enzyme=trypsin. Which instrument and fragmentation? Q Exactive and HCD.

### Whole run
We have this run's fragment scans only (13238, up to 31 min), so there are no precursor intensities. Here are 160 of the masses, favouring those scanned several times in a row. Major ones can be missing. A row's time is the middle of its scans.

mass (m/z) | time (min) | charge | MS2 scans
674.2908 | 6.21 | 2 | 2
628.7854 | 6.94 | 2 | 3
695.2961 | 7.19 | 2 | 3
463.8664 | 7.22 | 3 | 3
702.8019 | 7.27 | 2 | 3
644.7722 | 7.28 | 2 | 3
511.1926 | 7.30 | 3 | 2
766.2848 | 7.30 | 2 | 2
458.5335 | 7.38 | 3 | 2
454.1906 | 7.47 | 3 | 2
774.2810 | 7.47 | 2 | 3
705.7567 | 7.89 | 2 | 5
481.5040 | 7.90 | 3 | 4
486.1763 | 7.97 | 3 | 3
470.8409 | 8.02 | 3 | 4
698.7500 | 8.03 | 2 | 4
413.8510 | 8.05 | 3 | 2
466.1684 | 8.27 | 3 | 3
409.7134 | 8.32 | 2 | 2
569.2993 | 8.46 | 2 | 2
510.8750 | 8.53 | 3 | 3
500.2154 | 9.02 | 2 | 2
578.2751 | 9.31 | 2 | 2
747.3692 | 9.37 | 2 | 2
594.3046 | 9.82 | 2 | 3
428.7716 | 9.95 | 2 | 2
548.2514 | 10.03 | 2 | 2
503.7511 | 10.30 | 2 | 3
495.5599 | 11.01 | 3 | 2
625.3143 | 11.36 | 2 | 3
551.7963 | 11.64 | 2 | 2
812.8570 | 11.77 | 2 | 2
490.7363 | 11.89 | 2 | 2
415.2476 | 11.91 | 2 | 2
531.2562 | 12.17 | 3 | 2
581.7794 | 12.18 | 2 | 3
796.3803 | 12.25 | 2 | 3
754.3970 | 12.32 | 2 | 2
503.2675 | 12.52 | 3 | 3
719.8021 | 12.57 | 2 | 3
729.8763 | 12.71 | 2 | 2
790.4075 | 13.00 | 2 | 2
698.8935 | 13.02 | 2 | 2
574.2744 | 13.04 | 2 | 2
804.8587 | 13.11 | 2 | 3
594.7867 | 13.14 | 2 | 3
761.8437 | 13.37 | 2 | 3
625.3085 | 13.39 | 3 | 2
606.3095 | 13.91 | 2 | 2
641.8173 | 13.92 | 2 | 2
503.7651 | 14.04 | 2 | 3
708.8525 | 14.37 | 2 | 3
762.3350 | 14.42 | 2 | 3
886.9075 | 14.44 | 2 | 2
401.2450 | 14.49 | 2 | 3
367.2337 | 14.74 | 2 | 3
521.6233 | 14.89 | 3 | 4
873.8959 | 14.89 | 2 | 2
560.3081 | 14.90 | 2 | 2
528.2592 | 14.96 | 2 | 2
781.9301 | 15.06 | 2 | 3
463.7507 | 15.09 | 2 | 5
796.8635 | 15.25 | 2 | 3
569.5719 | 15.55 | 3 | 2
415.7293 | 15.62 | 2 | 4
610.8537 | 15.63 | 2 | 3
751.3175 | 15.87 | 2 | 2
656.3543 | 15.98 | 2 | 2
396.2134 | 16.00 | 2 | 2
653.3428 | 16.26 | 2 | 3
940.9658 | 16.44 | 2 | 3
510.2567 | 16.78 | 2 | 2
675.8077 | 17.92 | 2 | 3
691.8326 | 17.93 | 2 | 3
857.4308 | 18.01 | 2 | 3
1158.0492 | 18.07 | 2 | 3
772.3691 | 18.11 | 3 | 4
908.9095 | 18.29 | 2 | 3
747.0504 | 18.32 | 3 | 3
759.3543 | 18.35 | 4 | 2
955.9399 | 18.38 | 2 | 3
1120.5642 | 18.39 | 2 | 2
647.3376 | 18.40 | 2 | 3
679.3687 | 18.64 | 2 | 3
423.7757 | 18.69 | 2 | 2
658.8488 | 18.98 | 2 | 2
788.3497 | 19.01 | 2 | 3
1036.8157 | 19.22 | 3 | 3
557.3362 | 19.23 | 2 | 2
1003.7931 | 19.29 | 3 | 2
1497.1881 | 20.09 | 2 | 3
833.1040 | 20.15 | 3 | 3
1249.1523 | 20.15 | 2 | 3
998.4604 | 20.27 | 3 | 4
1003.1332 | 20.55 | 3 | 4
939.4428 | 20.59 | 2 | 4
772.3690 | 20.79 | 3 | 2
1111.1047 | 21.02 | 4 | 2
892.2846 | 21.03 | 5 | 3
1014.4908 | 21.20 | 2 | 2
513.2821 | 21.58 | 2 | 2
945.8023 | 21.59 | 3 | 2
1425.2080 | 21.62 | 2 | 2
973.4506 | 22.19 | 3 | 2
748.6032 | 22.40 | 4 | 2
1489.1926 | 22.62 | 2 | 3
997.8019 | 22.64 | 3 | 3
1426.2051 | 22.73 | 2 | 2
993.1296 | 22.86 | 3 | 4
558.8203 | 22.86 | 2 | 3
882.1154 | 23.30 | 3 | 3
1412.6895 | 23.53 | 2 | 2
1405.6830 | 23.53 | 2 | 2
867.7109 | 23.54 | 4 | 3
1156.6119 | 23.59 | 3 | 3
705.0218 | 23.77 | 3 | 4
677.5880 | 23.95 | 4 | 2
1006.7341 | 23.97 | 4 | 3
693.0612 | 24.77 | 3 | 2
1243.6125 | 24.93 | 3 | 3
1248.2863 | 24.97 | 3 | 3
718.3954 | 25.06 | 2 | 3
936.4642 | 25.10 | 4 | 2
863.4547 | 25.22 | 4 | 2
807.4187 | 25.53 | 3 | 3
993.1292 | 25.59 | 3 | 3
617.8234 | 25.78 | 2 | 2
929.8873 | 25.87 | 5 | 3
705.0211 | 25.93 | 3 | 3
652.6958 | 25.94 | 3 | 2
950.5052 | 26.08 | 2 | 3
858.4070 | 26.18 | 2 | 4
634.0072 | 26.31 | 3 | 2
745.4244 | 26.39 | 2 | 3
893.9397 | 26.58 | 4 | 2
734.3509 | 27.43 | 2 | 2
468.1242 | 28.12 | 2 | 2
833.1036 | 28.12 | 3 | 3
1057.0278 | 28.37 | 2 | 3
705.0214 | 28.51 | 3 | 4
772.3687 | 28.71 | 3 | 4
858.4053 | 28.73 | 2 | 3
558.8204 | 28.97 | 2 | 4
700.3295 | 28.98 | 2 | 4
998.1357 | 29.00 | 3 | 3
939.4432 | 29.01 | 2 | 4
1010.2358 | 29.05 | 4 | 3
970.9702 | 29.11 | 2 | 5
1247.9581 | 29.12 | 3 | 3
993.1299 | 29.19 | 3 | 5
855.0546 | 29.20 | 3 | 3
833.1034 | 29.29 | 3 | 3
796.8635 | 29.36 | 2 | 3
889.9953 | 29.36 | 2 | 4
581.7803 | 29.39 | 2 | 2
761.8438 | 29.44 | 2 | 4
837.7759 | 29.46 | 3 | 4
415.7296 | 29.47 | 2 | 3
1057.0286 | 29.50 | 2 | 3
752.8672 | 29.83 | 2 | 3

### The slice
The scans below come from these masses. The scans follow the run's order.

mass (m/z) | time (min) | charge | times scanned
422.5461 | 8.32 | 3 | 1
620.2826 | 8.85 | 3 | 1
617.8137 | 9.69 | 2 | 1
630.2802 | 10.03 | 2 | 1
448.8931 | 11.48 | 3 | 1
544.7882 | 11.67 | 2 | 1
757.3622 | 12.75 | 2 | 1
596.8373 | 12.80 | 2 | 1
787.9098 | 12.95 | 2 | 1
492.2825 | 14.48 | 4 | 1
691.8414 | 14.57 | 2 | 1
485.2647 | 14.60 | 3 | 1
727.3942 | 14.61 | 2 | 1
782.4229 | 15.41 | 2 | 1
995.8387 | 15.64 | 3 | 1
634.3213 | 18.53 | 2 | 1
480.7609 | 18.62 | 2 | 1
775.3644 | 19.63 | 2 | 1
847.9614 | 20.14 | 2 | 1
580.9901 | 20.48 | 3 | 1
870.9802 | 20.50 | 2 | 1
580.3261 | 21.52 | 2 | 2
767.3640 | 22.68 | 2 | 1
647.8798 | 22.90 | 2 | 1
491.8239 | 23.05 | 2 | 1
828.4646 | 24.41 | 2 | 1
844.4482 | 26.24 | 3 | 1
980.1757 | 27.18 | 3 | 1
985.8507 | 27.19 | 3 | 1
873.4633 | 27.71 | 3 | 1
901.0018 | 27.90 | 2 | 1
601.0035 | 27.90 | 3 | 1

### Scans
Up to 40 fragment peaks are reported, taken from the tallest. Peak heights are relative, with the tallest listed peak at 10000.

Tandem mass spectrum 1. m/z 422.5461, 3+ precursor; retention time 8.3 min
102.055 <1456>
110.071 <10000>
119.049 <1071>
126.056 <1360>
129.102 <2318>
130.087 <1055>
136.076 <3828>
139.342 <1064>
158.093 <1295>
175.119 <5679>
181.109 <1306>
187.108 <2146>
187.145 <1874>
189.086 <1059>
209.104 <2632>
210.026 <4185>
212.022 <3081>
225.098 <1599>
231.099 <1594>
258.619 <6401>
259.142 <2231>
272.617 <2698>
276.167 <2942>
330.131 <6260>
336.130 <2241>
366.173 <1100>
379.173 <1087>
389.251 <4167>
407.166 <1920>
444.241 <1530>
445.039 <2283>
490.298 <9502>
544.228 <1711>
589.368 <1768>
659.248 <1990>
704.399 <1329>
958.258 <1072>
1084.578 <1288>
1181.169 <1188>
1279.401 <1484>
Sequence: ESHAHDVTITR
ID confidence: 0.99
Fragment assignments: a1 = 102.055 | immonium H = 110.071 | y1-NH3 = 158.093 | y1 = 175.119 | internal-HA-CO = 181.109 | a2 = 189.086 | internal-HA = 209.104 | internal-SH = 225.098 | y2-NH3 = 259.142 | b5-H2O++ = 272.617 | y2 = 276.167 | b6-H2O++ = 330.131 | b3-H2O = 336.130 | y3 = 389.251 | b4-H2O = 407.166 | y4 = 490.298 | b5-H2O = 544.228 | y5 = 589.368 | b6-H2O = 659.248 | y6 = 704.399

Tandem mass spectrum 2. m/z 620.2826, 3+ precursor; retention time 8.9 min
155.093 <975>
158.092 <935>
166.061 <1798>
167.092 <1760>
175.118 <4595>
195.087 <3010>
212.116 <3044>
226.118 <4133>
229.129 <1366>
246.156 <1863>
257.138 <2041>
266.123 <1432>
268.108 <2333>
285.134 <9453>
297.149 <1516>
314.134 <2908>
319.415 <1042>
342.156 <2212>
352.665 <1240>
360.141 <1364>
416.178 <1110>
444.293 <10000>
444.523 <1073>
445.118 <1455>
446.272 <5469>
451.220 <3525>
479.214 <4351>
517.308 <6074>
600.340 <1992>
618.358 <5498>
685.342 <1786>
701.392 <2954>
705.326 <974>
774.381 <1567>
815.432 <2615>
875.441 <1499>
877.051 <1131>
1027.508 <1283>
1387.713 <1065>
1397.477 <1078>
Sequence: unknown

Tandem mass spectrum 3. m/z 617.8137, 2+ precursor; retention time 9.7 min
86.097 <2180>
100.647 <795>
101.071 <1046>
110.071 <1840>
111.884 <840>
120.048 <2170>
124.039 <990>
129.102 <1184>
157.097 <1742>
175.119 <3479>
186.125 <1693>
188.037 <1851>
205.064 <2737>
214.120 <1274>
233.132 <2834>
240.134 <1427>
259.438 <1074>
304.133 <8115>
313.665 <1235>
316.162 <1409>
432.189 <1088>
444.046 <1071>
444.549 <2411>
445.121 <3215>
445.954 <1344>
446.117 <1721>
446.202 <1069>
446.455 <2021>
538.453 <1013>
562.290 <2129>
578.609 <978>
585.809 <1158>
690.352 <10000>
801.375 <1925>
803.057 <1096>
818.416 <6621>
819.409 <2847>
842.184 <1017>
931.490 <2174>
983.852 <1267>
Sequence: VGM(+15.99)IQAGSGAATR
ID confidence: 0.90
Fragment assignments: immonium L/I = 86.097 | immonium Q = 101.071 | a2 = 129.102 | b2 = 157.097 | y1 = 175.119 | internal-GM(+15.99) = 205.064 | b3-CH4SO = 240.134 | b3 = 304.133 | y6 = 562.290 | y8 = 690.352 | y9-NH3 = 801.375 | y9 = 818.416 | y10 = 931.490

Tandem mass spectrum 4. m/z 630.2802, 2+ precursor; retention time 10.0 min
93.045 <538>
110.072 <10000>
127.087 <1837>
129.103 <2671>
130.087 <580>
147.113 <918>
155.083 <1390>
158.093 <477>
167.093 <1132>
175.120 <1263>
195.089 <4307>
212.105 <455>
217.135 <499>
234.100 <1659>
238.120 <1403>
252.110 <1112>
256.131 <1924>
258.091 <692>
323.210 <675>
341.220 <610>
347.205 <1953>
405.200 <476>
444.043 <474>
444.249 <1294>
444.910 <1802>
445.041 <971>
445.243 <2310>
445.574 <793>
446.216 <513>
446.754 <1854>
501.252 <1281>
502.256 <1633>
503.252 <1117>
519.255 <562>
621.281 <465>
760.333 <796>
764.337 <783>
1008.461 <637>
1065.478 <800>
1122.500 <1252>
Sequence: HGGPFC(+71.04)AGDATR
ID confidence: 0.75
Fragment assignments: immonium H = 110.072 | internal-GP-CO = 127.087 | internal-GP = 155.083 | y1-NH3 = 158.093 | a2 = 167.093 | y1 = 175.120 | b2 = 195.089 | internal-GGP = 212.105 | b3-H2O = 234.100 | b3 = 252.110 | y3 = 347.205 | y5 = 519.255 | precursor-H2O++ = 621.281 | y7 = 764.337 | y9 = 1008.461 | y10 = 1065.478 | y11 = 1122.500

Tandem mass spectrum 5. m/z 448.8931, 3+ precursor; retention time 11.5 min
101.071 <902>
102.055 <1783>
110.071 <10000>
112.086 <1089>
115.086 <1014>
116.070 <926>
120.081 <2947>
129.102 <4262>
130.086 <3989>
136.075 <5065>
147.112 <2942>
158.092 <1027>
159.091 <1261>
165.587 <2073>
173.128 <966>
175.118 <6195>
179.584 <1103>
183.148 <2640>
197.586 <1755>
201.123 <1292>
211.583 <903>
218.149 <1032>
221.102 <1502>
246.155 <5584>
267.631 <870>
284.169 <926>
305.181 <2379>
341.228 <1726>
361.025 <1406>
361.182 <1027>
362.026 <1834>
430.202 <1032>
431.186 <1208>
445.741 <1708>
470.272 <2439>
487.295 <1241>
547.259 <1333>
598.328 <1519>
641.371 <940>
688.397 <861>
Sequence: RLAEQAEWDAR
ID confidence: 0.99
Fragment assignments: immonium Q = 101.071 | immonium E = 102.055 | immonium R-NH3 = 112.086 | y1-NH3 = 158.092 | immonium W = 159.091 | y1 = 175.118 | y2 = 246.155 | b3 = 341.228 | y3 = 361.182 | b4 = 470.272 | y4 = 547.259 | b5 = 598.328

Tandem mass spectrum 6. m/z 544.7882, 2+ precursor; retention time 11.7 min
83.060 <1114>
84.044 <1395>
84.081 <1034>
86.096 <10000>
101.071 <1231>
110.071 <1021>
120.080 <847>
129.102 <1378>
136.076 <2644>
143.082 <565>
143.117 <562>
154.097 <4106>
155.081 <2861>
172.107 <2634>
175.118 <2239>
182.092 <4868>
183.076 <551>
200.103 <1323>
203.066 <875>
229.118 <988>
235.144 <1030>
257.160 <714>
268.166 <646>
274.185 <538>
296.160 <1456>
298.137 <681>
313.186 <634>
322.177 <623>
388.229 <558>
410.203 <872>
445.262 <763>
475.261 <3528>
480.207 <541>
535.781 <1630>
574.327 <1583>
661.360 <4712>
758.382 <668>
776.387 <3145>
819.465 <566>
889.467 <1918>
Sequence: QALDSVSNVR
ID confidence: 0.99
Fragment assignments: immonium Q-NH3 = 84.044 | immonium L/I = 86.096 | a1 = 101.071 | a2 = 172.107 | y1 = 175.118 | b2-H2O = 182.092 | b2-NH3 = 183.076 | b2 = 200.103 | internal-DS = 203.066 | internal-LD = 229.118 | y2-NH3 = 257.160 | y2 = 274.185 | b3-NH3 = 296.160 | b3 = 313.186 | y6-H2O++ = 322.177 | y3 = 388.229 | b4-H2O = 410.203 | y4 = 475.261 | precursor-H2O++ = 535.781 | y5 = 574.327 | y6 = 661.360 | y7-H2O = 758.382 | y7 = 776.387 | y8 = 889.467

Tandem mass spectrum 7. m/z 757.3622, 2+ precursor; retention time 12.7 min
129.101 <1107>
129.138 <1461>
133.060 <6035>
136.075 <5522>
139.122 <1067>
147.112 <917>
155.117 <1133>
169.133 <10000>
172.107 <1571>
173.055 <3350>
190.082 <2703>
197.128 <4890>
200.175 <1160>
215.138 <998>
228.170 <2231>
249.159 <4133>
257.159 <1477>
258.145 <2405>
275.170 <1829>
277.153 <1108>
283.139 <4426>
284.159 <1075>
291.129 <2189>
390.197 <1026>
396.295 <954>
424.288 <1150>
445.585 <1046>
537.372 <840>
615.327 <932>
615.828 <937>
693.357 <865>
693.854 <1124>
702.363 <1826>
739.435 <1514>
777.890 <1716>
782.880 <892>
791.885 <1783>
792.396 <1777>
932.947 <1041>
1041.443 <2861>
Sequence: IYPVSGETNYN(+0.98)QK
ID confidence: 0.90
Fragment assignments: y1-H2O = 129.101 | immonium Y = 136.075 | y1 = 147.112 | a2 = 249.159 | y2-H2O = 257.159 | y2-NH3 = 258.145 | y2 = 275.170 | b2 = 277.153 | internal-PVS = 284.159 | y3 = 390.197 | y9 = 1041.443

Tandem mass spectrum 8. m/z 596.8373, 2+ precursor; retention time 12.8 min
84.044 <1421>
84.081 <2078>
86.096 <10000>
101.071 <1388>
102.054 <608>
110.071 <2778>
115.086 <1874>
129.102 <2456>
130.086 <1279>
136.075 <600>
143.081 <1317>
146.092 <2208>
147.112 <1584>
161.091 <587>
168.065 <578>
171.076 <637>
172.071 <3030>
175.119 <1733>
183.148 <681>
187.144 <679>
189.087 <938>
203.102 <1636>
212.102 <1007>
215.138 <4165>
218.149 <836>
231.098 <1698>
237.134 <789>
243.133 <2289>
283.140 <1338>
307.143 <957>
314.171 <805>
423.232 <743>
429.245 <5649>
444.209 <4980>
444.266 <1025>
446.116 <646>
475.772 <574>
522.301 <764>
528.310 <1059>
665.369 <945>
Sequence: IEATLHVPNAK
ID confidence: 0.99
Fragment assignments: immonium E-H2O = 84.044 | immonium K-NH3 = 84.081 | immonium L/I = 86.096 | immonium E = 102.054 | immonium H = 110.071 | y1-H2O = 129.102 | y1-NH3 = 130.086 | y1 = 147.112 | internal-PN = 212.102 | a2 = 215.138 | y2 = 218.149 | internal-HV = 237.134 | b2 = 243.133 | internal-PNA = 283.140 | b3 = 314.171 | internal-ATLH = 423.232 | y4 = 429.245 | y9++ = 475.772

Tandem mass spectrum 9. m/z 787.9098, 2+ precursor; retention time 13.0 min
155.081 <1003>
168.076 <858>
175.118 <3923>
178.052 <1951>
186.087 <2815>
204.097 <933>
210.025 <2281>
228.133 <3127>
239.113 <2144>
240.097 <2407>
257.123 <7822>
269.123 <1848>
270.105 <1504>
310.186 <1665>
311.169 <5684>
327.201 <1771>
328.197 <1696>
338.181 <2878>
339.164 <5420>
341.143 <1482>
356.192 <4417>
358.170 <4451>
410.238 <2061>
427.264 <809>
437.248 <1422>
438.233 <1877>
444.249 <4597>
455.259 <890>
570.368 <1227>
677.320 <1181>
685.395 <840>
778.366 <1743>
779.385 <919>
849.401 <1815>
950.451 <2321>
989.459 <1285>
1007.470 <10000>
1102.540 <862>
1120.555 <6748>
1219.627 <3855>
Sequence: QGAVVIGTATSASGAER
ID confidence: 0.99
Fragment assignments: b2-H2O = 168.076 | y1 = 175.118 | b2 = 186.087 | internal-GAV = 228.133 | b3-H2O = 239.113 | b3-NH3 = 240.097 | b3 = 257.123 | internal-GAVV = 327.201 | a4 = 328.197 | b4-H2O = 338.181 | b4-NH3 = 339.164 | b4 = 356.192 | y3-NH3 = 358.170 | a5 = 427.264 | b5-H2O = 437.248 | b5-NH3 = 438.233 | b5 = 455.259 | y7 = 677.320 | y8 = 778.366 | y9 = 849.401 | y10 = 950.451 | y11-H2O = 989.459 | y11 = 1007.470 | y12-H2O = 1102.540 | y12 = 1120.555 | y13 = 1219.627

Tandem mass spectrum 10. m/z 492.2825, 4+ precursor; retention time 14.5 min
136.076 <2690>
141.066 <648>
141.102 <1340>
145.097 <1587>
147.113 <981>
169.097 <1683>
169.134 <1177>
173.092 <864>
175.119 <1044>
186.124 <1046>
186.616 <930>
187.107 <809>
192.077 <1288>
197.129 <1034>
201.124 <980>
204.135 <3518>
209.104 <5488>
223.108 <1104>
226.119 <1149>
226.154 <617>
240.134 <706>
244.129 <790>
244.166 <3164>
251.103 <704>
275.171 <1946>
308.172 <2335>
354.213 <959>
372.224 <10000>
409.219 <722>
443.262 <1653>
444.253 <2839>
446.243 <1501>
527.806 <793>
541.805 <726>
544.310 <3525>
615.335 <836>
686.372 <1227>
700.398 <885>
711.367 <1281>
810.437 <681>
Sequence: AHVTKPVVSYIAGVTAPAGK
ID confidence: 0.99
Fragment assignments: immonium Y = 136.076 | internal-AP-CO = 141.102 | internal-TA-CO = 145.097 | y1 = 147.113 | internal-AP = 169.097 | internal-PV-CO = 169.134 | internal-TA = 173.092 | y2-H2O = 186.124 | y4++ = 186.616 | y2-NH3 = 187.107 | internal-PV = 197.129 | internal-VT = 201.124 | y2 = 204.135 | b2 = 209.104 | internal-SY-CO = 223.108 | internal-PAG = 226.119 | internal-KP = 226.154 | internal-APA = 240.134 | internal-SY = 251.103 | y3 = 275.171 | b3 = 308.172 | y4-H2O = 354.213 | y4 = 372.224 | b4 = 409.219 | y5 = 443.262 | b10++ = 541.805 | y6 = 544.310 | y8 = 700.398

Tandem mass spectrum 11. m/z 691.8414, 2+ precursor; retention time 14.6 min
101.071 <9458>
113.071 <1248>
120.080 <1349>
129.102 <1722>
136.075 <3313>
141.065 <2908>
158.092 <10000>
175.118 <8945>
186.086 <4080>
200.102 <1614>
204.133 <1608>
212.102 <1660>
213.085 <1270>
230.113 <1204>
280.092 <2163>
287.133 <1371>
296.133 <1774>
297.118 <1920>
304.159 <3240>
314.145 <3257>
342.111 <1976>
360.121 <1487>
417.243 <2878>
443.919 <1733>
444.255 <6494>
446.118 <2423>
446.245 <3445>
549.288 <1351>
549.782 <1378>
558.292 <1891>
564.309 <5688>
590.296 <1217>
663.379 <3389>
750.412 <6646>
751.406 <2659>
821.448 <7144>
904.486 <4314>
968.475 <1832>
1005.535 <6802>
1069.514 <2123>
Sequence: NAQTM(+15.99)ASVFIER
ID confidence: 0.99
Fragment assignments: immonium Q = 101.071 | immonium F = 120.080 | a2 = 158.092 | y1 = 175.118 | b2 = 186.086 | internal-AQ = 200.102 | internal-QT-H2O = 212.102 | internal-QT = 230.113 | y2-NH3 = 287.133 | b3-H2O = 296.133 | b3-NH3 = 297.118 | y2 = 304.159 | b3 = 314.145 | y3 = 417.243 | y4 = 564.309 | y10-H2O++ = 590.296 | y5 = 663.379 | y6 = 750.412 | y7 = 821.448 | y8-CH4SO = 904.486 | y8 = 968.475 | y9-CH4SO = 1005.535 | y9 = 1069.514

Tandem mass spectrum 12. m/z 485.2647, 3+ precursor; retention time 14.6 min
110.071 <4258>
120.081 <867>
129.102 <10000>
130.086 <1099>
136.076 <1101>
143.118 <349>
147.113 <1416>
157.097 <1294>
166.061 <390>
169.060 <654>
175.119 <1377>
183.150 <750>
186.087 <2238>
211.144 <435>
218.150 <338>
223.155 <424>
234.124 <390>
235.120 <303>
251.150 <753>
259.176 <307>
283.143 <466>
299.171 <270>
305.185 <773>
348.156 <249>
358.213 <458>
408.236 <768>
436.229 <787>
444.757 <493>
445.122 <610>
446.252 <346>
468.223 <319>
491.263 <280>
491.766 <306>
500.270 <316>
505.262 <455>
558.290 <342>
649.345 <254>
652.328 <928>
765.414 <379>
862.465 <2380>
Sequence: GVGQIHPIFAESAK
ID confidence: 0.99
Fragment assignments: immonium H = 110.071 | immonium F = 120.081 | a2 = 129.102 | y1-NH3 = 130.086 | y1 = 147.113 | b2 = 157.097 | internal-PI-CO = 183.150 | internal-GQ = 186.087 | internal-PI = 211.144 | y2 = 218.150 | internal-IH-CO = 223.155 | internal-HP = 235.120 | internal-IH = 251.150 | internal-GQI = 299.171 | y3 = 305.185 | internal-FAE = 348.156 | internal-PIF = 358.213 | internal-GQIH = 436.229 | y9-H2O++ = 491.263 | y9-H2O++ 13C = 491.766 | y9++ = 500.270 | y5 = 505.262 | internal-PIFAE = 558.290 | y12++ = 649.345 | y6 = 652.328 | y7 = 765.414 | y8 = 862.465

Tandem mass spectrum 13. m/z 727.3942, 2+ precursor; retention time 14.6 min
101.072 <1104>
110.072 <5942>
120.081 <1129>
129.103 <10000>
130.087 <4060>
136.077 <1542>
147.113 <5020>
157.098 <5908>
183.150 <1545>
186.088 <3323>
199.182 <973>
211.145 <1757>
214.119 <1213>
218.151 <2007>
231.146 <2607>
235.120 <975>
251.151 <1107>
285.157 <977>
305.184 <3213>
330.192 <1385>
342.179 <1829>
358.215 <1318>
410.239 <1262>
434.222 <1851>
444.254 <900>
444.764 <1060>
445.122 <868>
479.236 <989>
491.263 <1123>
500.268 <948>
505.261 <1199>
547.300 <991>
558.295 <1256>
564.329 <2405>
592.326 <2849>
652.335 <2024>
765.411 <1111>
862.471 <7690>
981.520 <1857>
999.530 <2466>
The same neutral mass as scan 12, in a different charge state and at about the same time. Shared peaks include scan 12's y1, y2, y3, y5, y6, y7, y8 and y9++.
Sequence: GVGQIHPIFAESAK
ID confidence: 0.99
Fragment assignments: immonium Q = 101.072 | immonium H = 110.072 | immonium F = 120.081 | a2 = 129.103 | y1-NH3 = 130.087 | y1 = 147.113 | b2 = 157.098 | internal-PI-CO = 183.150 | internal-GQ = 186.088 | internal-PI = 211.145 | b3 = 214.119 | y2 = 218.151 | internal-HP = 235.120 | internal-IH = 251.151 | internal-VGQ = 285.157 | y3 = 305.184 | b4 = 342.179 | internal-PIF = 358.215 | y4 = 434.222 | y9-H2O++ = 491.263 | y9++ = 500.268 | y5 = 505.261 | internal-PIFAE = 558.295 | a6 = 564.329 | b6 = 592.326 | y6 = 652.335 | y7 = 765.411 | y8 = 862.471 | y9-H2O = 981.520 | y9 = 999.530

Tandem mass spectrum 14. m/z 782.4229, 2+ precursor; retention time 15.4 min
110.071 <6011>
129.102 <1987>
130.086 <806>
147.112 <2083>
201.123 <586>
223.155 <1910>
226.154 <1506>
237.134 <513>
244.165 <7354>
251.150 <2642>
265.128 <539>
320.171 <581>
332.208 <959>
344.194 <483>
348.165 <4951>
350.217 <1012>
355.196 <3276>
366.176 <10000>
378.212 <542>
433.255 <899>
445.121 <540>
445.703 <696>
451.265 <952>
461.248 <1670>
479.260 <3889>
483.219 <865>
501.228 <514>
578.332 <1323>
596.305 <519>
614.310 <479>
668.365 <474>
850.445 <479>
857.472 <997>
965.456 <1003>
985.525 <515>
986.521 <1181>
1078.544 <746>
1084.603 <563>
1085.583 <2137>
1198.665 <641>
Sequence: LLDHSLQIDVGEPK
ID confidence: 0.60
Fragment assignments: immonium H = 110.071 | y1-H2O = 129.102 | y1-NH3 = 130.086 | y1 = 147.112 | y2-H2O = 226.154 | y2 = 244.165 | y3-H2O = 355.196 | internal-LDH = 366.176 | a4 = 451.265 | b4-H2O = 461.248 | b4 = 479.260 | y10 = 1085.583

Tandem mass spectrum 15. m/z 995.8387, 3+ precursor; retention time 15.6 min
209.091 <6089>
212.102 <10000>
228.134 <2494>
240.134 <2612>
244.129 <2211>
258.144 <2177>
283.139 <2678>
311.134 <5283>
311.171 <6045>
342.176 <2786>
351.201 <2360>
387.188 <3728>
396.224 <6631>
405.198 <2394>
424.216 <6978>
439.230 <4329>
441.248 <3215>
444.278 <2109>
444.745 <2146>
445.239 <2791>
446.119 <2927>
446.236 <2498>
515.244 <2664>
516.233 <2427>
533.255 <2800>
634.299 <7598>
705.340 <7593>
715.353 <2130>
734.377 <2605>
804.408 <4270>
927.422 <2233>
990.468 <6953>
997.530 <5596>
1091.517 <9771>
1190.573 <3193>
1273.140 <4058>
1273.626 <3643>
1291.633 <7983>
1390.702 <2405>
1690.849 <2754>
Sequence: VGLGNPNVQTTVDGDKVTVTGEVATQEEK
ID confidence: 0.90
Fragment assignments: internal-NP = 212.102 | internal-VQ = 228.134 | internal-DK = 244.129 | y2-H2O = 258.144 | internal-PNV = 311.171 | internal-NVQ = 342.176 | y3-H2O = 387.188 | y3 = 405.198 | b5-NH3 = 424.216 | internal-PNVQ = 439.230 | b5 = 441.248 | y4-H2O = 515.244 | y4-NH3 = 516.233 | y4 = 533.255 | y5 = 634.299 | y6 = 705.340 | b8-NH3 = 734.377 | y7 = 804.408 | y9 = 990.468 | y10 = 1091.517 | y11 = 1190.573 | y24++ = 1273.140 | y12-H2O = 1273.626 | y12 = 1291.633 | y13 = 1390.702 | y16 = 1690.849

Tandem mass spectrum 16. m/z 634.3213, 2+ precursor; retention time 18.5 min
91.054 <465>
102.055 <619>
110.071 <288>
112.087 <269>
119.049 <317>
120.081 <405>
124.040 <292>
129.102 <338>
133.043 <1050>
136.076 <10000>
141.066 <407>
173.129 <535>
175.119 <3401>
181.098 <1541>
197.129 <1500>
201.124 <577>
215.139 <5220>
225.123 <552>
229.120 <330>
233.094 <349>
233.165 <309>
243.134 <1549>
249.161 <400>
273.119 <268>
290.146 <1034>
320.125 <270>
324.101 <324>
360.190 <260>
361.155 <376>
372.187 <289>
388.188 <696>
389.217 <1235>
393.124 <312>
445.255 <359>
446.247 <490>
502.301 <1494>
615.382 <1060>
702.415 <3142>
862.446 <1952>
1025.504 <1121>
Sequence: ELYC(+57.02)SLLVDR
ID confidence: 0.99
Fragment assignments: a1 = 102.055 | immonium R-NH3 = 112.087 | immonium C(cam) = 133.043 | immonium Y = 136.076 | internal-SL-CO = 173.129 | y1 = 175.119 | internal-SL = 201.124 | a2 = 215.139 | b2-H2O = 225.123 | b2 = 243.134 | y2-NH3 = 273.119 | y2 = 290.146 | internal-YC(+57.02) = 324.101 | internal-C(+57.02)SL = 361.155 | y3-NH3 = 372.187 | b3-H2O = 388.188 | y3 = 389.217 | y4 = 502.301 | y5 = 615.382 | y6 = 702.415 | y7 = 862.446 | y8 = 1025.504

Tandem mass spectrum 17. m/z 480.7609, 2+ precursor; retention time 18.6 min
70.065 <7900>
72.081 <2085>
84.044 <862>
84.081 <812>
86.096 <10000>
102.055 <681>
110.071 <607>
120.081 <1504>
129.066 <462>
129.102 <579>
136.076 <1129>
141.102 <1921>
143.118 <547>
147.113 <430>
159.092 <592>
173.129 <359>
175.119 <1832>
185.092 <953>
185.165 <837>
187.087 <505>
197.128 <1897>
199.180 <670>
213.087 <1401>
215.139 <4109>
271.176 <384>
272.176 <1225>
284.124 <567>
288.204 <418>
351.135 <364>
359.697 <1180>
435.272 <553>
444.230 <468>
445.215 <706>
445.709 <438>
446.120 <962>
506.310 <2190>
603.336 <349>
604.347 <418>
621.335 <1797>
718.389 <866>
Sequence: ELPDAFLR
ID confidence: 0.99
Fragment assignments: immonium P = 70.065 | immonium E-H2O = 84.044 | immonium L/I = 86.096 | a1 = 102.055 | immonium F = 120.081 | y1 = 175.119 | internal-PD-CO = 185.092 | internal-PD = 213.087 | a2 = 215.139 | y2-NH3 = 271.176 | internal-PDA = 284.124 | y2 = 288.204 | y6++ = 359.697 | y3 = 435.272 | y4 = 506.310 | y5 = 621.335 | y6 = 718.389

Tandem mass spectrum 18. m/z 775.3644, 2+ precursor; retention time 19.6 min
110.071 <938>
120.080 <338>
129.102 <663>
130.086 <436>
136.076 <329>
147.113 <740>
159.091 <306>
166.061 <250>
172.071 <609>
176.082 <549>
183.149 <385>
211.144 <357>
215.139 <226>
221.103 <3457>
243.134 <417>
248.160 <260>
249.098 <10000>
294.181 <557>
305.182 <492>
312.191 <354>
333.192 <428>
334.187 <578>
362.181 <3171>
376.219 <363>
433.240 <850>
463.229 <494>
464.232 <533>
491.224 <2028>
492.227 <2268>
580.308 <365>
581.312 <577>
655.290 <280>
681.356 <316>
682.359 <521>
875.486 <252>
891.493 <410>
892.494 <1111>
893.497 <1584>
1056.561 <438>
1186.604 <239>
Sequence: GNLDM(+15.99)DDIVQ(+0.98)VWK
ID confidence: 0.35
Not ruled out: GN(+0.98)LDM(+15.99)DDIVQVWK, probability 0.05
Too few site-determining ions to place the modification firmly.
Fragment assignments, assuming the first: y1-H2O = 129.102 | y1-NH3 = 130.086 | y1 = 147.113 | immonium W = 159.091 | b2 = 172.071 | y2 = 333.192

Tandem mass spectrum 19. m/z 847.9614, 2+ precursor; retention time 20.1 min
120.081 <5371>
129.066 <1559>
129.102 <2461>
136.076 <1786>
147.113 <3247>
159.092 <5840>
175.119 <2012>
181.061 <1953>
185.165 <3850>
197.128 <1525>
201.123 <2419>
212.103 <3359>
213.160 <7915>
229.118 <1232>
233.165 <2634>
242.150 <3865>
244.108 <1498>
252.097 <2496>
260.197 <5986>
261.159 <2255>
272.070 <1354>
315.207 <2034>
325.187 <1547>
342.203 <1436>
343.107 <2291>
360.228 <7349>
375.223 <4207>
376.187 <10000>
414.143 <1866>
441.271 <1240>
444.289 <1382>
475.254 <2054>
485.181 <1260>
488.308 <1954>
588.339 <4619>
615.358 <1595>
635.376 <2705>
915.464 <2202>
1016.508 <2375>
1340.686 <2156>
Sequence: no peptide assigned

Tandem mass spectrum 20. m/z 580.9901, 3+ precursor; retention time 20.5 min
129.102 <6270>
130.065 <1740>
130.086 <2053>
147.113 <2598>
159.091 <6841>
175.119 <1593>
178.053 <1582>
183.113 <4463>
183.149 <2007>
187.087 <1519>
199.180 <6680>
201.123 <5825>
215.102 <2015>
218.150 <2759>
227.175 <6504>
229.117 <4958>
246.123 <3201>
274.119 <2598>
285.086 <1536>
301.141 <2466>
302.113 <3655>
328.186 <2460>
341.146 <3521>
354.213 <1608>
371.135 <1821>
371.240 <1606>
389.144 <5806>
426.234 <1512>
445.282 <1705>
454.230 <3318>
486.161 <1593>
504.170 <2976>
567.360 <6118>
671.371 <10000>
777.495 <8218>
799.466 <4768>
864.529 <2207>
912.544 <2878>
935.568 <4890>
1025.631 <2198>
Sequence: IDSWDVLLKPENIAK
ID confidence: 0.99
Fragment assignments: y1-H2O = 129.102 | y1-NH3 = 130.086 | y1 = 147.113 | immonium W = 159.091 | a2 = 201.123 | y2 = 218.150 | b2 = 229.117 | internal-DVL = 328.186 | internal-PEN = 341.146 | internal-DSW-H2O = 371.135 | internal-DSW = 389.144 | y4 = 445.282 | internal-PENI = 454.230 | internal-DSWD = 504.170 | y6 = 671.371 | y7 = 799.466 | y8 = 912.544 | y9 = 1025.631

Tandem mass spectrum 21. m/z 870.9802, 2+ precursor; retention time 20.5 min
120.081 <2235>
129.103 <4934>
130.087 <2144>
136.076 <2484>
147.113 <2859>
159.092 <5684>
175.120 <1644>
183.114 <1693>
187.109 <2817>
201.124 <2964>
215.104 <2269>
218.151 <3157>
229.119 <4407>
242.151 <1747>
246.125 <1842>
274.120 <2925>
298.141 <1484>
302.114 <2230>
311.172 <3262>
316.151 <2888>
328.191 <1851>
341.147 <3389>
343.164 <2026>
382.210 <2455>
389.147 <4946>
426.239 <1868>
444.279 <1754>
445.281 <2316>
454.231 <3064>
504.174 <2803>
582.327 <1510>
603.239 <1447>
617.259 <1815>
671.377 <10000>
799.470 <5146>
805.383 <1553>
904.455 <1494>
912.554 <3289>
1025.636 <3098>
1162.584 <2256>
Same neutral mass as scan 20, at another charge and at about the same time. Recurring here: that scan's b2, y1, y2, y4, y6, y7, y8 and y9.
Sequence: IDSWDVLLKPENIAK
ID confidence: 0.99
Fragment assignments: y1-H2O = 129.103 | y1-NH3 = 130.087 | y1 = 147.113 | immonium W = 159.092 | internal-DV-CO = 187.109 | a2 = 201.124 | internal-DV = 215.104 | y2 = 218.151 | b2 = 229.119 | internal-SW-CO = 246.125 | internal-SW = 274.120 | b3-H2O = 298.141 | internal-WD = 302.114 | b3 = 316.151 | internal-DVL = 328.191 | internal-PEN = 341.147 | internal-DSW = 389.147 | y4 = 445.281 | internal-PENI = 454.231 | internal-DSWD = 504.174 | b5 = 617.259 | y6 = 671.377 | y7 = 799.470 | y8 = 912.554 | y9 = 1025.636

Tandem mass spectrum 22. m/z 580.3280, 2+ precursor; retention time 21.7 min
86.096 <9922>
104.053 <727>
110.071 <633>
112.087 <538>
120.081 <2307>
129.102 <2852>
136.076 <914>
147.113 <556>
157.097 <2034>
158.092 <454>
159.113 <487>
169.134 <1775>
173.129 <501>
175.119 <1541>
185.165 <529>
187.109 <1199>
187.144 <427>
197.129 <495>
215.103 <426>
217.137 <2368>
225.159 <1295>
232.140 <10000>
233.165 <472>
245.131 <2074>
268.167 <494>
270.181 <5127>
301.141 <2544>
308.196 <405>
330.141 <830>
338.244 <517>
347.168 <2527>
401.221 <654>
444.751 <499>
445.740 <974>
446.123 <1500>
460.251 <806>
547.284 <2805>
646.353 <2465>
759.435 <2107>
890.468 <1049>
Sequence: GVLMLVSIN(+0.98)GR
ID confidence: 0.99
Fragment assignments: immonium L/I = 86.096 | immonium M = 104.053 | immonium R-NH3 = 112.087 | a2 = 129.102 | b2 = 157.097 | y1-NH3 = 158.092 | internal-VS-CO = 159.113 | y1 = 175.119 | internal-VS = 187.109 | internal-LM-CO = 217.137 | y2 = 232.140 | internal-LM = 245.131 | b3 = 270.181 | y3-NH3 = 330.141 | y3 = 347.168 | b4 = 401.221 | y8++ = 445.740 | y4 = 460.251 | y5 = 547.284 | y6 = 646.353 | y7 = 759.435 | y8 = 890.468

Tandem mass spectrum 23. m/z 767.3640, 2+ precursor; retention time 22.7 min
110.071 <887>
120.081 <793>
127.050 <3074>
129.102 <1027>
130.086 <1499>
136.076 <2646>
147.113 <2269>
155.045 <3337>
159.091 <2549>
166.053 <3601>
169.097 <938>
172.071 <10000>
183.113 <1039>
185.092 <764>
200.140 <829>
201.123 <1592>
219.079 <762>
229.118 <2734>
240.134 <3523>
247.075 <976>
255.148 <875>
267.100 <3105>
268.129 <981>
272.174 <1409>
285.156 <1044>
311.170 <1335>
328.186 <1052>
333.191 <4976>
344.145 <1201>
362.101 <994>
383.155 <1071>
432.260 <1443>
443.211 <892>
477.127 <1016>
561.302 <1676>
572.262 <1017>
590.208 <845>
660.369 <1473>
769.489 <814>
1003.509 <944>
Sequence: GNLDMDDIVQ(+0.98)VWK
ID confidence: 0.99
Fragment assignments: y1-H2O = 129.102 | y1-NH3 = 130.086 | y1 = 147.113 | b2-NH3 = 155.045 | immonium W = 159.091 | b2 = 172.071 | internal-LD-CO = 201.123 | internal-DM-CO = 219.079 | internal-LD = 229.118 | internal-DM = 247.075 | b3-NH3 = 268.129 | b3 = 285.156 | internal-DIV = 328.186 | y2 = 333.191 | internal-DDI = 344.145 | internal-DMD = 362.101 | b4-NH3 = 383.155 | y3 = 432.260 | internal-DDIV = 443.211 | internal-DMDD = 477.127 | y4 = 561.302 | y5 = 660.369 | y8 = 1003.509

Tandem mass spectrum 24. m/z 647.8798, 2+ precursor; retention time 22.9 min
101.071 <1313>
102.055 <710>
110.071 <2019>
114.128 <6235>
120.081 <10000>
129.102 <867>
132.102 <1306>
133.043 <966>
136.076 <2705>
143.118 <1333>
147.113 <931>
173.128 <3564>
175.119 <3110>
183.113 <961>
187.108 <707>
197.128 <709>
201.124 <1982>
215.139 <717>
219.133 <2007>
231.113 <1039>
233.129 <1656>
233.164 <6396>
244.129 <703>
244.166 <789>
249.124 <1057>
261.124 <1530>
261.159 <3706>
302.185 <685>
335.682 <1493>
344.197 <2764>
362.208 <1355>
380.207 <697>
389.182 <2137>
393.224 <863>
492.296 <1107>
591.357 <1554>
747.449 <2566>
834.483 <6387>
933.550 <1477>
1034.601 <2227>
Sequence: IFTVSGVVVAFR
ID confidence: 0.99
Fragment assignments: immonium F = 120.081 | internal-TV-CO = 173.128 | y1 = 175.119 | internal-TV-H2O = 183.113 | internal-VS = 187.108 | internal-TV = 201.124 | internal-FT-H2O = 231.113 | a2 = 233.164 | internal-VSG = 244.129 | internal-FT = 249.124 | b2 = 261.159 | b3-H2O = 344.197 | b3 = 362.208 | y3 = 393.224 | y4 = 492.296 | y5 = 591.357 | y7 = 747.449 | y8 = 834.483 | y9 = 933.550 | y10 = 1034.601

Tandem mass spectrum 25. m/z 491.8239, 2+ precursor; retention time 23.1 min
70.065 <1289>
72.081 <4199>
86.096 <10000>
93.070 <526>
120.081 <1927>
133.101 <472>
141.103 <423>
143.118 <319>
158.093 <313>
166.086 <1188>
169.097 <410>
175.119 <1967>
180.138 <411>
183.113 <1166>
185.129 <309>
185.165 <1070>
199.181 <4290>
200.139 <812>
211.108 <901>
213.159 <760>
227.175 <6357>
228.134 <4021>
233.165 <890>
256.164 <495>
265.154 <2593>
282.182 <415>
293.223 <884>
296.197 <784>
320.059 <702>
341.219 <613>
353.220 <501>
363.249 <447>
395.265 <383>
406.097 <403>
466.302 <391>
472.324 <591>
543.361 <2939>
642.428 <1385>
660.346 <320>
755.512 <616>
Sequence: LNLVAALIR
ID confidence: 0.99
Fragment assignments: immonium V = 72.081 | immonium L/I = 86.096 | y1-NH3 = 158.093 | y1 = 175.119 | internal-AL = 185.129 | internal-LV-CO = 185.165 | internal-LI-CO = 199.181 | a2 = 200.139 | b2-NH3 = 211.108 | internal-LV = 213.159 | internal-LI = 227.175 | b2 = 228.134 | internal-AAL = 256.164 | b3 = 341.219 | y4 = 472.324 | y5 = 543.361 | y6 = 642.428 | y7 = 755.512

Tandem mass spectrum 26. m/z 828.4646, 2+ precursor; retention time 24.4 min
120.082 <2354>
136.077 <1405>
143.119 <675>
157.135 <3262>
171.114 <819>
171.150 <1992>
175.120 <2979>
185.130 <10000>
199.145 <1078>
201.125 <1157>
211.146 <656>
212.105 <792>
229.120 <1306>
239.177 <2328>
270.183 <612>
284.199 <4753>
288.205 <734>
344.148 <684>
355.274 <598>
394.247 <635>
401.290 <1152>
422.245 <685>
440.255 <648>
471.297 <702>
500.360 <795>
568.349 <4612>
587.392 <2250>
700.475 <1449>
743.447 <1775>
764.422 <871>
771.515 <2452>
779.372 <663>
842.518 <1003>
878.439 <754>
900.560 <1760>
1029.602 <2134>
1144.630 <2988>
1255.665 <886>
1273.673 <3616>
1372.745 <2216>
Sequence: IAVVEDEEALSVLLR
ID confidence: 0.99
Fragment assignments: internal-AV-CO = 143.119 | a2 = 157.135 | internal-AV = 171.114 | internal-VV-CO = 171.150 | y1 = 175.120 | b2 = 185.130 | internal-VV = 199.145 | internal-LS = 201.125 | internal-VE = 229.120 | internal-AVV = 270.183 | b3 = 284.199 | y2 = 288.205 | internal-VED = 344.148 | y3 = 401.290 | y4 = 500.360 | y5 = 587.392 | y6 = 700.475 | y7 = 771.515 | y8 = 900.560 | y9 = 1029.602 | y10 = 1144.630 | y11 = 1273.673 | y12 = 1372.745

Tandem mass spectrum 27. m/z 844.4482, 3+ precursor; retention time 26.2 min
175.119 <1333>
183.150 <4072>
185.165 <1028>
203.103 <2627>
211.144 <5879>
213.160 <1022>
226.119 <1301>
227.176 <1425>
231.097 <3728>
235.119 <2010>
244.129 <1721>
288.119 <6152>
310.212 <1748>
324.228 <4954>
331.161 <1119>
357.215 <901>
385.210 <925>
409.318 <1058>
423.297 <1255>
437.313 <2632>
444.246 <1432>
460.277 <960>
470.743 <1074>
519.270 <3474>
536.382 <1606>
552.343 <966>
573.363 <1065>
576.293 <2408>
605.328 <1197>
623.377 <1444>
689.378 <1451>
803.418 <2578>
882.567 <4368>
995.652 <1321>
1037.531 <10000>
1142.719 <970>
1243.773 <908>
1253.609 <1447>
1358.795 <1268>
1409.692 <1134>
Sequence: TEGAPLLLVLDGVTDPHNLGAC(+57.02)LR
ID confidence: 0.90
Fragment assignments: y1 = 175.119 | internal-PL-CO = 183.150 | internal-LV-CO = 185.165 | a2 = 203.103 | internal-PL = 211.144 | internal-LV = 213.160 | internal-GAP = 226.119 | internal-LL = 227.176 | b2 = 231.097 | internal-PH = 235.119 | b3 = 288.119 | internal-PLL = 324.228 | internal-VLDG = 385.210 | internal-PLLL = 437.313 | y8++ = 470.743 | y4 = 519.270 | internal-PLLLV = 536.382 | y5 = 576.293 | y6 = 689.378 | y7 = 803.418 | y9 = 1037.531 | y11 = 1253.609 | y13 = 1409.692

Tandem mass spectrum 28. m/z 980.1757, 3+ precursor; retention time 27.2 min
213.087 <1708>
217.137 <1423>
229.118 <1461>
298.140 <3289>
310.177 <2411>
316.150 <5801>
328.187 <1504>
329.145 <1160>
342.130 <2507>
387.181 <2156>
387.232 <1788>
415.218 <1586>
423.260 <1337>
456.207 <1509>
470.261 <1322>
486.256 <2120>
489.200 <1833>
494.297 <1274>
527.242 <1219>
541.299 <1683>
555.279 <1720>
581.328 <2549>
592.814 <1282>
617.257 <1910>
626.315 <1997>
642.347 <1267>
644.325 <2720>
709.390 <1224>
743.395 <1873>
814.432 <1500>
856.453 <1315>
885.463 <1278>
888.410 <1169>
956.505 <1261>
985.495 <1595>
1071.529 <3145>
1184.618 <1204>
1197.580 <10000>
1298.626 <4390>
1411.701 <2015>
Sequence: VTDVASAVAAADLVMILTPDEFQSALYK
ID confidence: 0.99
Fragment assignments: internal-PD = 213.087 | internal-DL = 229.118 | b3-H2O = 298.140 | y2 = 310.177 | b3 = 316.150 | internal-DLV = 328.187 | internal-AAAD = 329.145 | internal-PDE = 342.130 | b4 = 415.218 | y3 = 423.260 | b5 = 486.256 | internal-PDEF = 489.200 | y4 = 494.297 | b6-H2O = 555.279 | y5 = 581.328 | internal-PDEFQ = 617.257 | b7-H2O = 626.315 | b7 = 644.325 | y6 = 709.390 | b8 = 743.395 | b9 = 814.432 | y7 = 856.453 | b10 = 885.463 | b11 = 956.505 | y8 = 985.495 | b12 = 1071.529 | b13 = 1184.618 | y10 = 1197.580 | y11 = 1298.626 | y12 = 1411.701

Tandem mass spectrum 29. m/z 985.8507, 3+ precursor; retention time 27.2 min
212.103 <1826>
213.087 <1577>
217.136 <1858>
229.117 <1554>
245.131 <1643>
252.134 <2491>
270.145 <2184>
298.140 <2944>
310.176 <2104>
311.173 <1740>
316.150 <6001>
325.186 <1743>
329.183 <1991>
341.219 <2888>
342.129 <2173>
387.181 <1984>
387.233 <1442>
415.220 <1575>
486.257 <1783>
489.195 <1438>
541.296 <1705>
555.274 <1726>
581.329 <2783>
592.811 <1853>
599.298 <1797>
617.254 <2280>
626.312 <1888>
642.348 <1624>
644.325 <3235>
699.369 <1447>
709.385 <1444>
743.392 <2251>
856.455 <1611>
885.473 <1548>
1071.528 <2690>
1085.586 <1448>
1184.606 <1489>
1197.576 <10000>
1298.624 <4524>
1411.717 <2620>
Sequence: VTDVASAVAAADLVM(+15.99)ILTPDEFQSALYK with an M+1 precursor
ID confidence: 0.90
Fragment assignments: internal-PD = 213.087 | internal-DL = 229.117 | b3-H2O = 298.140 | y2 = 310.176 | b3 = 316.150 | internal-VASA = 329.183 | internal-PDE = 342.129 | b4 = 415.220 | b5 = 486.257 | internal-PDEF = 489.195 | b6-H2O = 555.274 | y5 = 581.329 | y10++ = 599.298 | internal-PDEFQ = 617.254 | b7-H2O = 626.312 | b7 = 644.325 | y6 = 709.385 | b8 = 743.392 | y7 = 856.455 | b10 = 885.473 | b12 = 1071.528 | b13 = 1184.606 | y10 = 1197.576 | y11 = 1298.624 | y12 = 1411.717

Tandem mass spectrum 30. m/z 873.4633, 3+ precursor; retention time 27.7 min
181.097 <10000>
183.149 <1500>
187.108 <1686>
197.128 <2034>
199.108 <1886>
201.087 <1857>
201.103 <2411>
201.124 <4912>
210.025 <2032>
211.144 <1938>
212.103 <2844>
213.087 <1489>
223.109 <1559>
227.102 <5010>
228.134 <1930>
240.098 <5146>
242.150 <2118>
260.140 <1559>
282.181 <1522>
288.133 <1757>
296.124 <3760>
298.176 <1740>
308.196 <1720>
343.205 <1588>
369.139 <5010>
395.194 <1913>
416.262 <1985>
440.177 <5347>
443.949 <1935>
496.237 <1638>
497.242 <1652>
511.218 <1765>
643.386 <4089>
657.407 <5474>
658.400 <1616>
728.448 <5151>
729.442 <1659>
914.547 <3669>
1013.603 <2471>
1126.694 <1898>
Sequence: (-17.03)-QQEAAQDSPLEQALLVSVAGIAAGLR
ID confidence: 0.90
Fragment assignments: a2 = 212.103 | internal-VAG = 228.134 | b2 = 240.098 | internal-AGI = 242.150 | internal-SPL = 298.176 | b3 = 369.139 | y4 = 416.262 | b4 = 440.177 | b5 = 511.218 | y7 = 657.407 | y8 = 728.448 | y10 = 914.547 | y11 = 1013.603 | y12 = 1126.694

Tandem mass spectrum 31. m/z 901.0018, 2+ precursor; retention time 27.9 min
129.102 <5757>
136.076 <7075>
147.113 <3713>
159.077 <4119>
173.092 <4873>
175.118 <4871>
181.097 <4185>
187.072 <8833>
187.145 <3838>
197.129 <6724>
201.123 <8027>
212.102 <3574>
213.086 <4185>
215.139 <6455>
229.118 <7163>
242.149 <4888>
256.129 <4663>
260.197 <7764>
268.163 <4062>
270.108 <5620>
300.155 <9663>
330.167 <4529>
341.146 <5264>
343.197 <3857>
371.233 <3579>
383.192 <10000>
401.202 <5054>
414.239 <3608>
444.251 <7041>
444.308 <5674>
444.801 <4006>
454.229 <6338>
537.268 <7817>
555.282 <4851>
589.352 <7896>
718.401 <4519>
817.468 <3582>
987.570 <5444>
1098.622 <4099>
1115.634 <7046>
Sequence: DAITATIQAVVESLELK
ID confidence: 0.99
Fragment assignments: y1-H2O = 129.102 | y1 = 147.113 | a2 = 159.077 | internal-TA = 173.092 | b2 = 187.072 | internal-IT-CO = 187.145 | internal-IT-H2O = 197.129 | internal-SL = 201.123 | internal-IT = 215.139 | internal-VE = 229.118 | internal-IQ = 242.149 | y2 = 260.197 | b3 = 300.155 | internal-ESL = 330.167 | internal-TIQ = 343.197 | y3-H2O = 371.233 | b4-H2O = 383.192 | b4 = 401.202 | b5-H2O = 454.229 | b6-H2O = 555.282 | y5 = 589.352 | y6 = 718.401 | y7 = 817.468 | y9 = 987.570 | y10 = 1115.634

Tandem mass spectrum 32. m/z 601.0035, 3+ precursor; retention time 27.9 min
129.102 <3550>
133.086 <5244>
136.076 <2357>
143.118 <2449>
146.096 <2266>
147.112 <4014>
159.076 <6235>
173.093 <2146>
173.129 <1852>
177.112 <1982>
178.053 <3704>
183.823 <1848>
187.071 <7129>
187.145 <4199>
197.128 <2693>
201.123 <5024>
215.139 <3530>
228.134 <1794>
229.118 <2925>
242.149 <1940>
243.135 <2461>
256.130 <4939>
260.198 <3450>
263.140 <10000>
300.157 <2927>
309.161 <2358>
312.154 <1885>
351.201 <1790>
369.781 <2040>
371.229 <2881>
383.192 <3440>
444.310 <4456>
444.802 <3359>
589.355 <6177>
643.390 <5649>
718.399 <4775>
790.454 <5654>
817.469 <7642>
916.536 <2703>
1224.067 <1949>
Same neutral mass as scan 31, in a different charge state and at about the same time. The peaks in common include scan 31's b2, b3, y1, y2, y5, y6 and y7.
Sequence: DAITATIQAVVESLELK
ID confidence: 0.99
Fragment assignments: y1-H2O = 129.102 | y1 = 147.112 | a2 = 159.076 | b2 = 187.071 | y2 = 260.198 | b3 = 300.157 | y3-H2O = 371.229 | b4-H2O = 383.192 | y5 = 589.355 | y6 = 718.399 | y7 = 817.469 | y8 = 916.536

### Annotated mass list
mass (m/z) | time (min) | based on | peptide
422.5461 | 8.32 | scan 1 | ESHAHDVTITR
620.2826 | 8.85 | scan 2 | no label
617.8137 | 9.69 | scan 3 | VGM(+15.99)IQAGSGAATR
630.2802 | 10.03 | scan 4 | HGGPFC(+71.04)AGDATR (uncertain)
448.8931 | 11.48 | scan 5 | RLAEQAEWDAR
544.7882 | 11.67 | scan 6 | QALDSVSNVR
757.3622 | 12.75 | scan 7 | IYPVSGETNYN(+0.98)QK
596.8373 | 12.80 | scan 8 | IEATLHVPNAK
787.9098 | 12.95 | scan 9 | QGAVVIGTATSASGAER
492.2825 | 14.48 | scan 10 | AHVTKPVVSYIAGVTAPAGK
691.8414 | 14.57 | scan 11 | NAQTM(+15.99)ASVFIER
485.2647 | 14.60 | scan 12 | GVGQIHPIFAESAK
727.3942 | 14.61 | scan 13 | GVGQIHPIFAESAK
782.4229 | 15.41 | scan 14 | LLDHSLQIDVGEPK (uncertain)
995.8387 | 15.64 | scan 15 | VGLGNPNVQTTVDGDKVTVTGEVATQEEK
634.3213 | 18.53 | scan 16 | ELYC(+57.02)SLLVDR
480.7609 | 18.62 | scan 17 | ELPDAFLR
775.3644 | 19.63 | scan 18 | GNLDM(+15.99)DDIVQ(+0.98)VWK (only a guess)
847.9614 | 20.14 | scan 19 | no label
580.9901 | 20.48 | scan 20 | IDSWDVLLKPENIAK
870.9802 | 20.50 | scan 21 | IDSWDVLLKPENIAK
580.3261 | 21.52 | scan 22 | GVLMLVSIN(+0.98)GR
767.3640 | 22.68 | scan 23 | GNLDMDDIVQ(+0.98)VWK
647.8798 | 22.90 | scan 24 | IFTVSGVVVAFR
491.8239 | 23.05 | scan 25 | LNLVAALIR
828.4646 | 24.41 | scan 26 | IAVVEDEEALSVLLR
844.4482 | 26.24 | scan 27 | TEGAPLLLVLDGVTDPHNLGAC(+57.02)LR
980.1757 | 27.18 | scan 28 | VTDVASAVAAADLVMILTPDEFQSALYK
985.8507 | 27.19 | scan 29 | VTDVASAVAAADLVM(+15.99)ILTPDEFQSALYK with an M+1 precursor
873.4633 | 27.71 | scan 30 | (-17.03)-QQEAAQDSPLEQALLVSVAGIAAGLR
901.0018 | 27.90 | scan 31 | DAITATIQAVVESLELK
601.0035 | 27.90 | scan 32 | DAITATIQAVVESLELK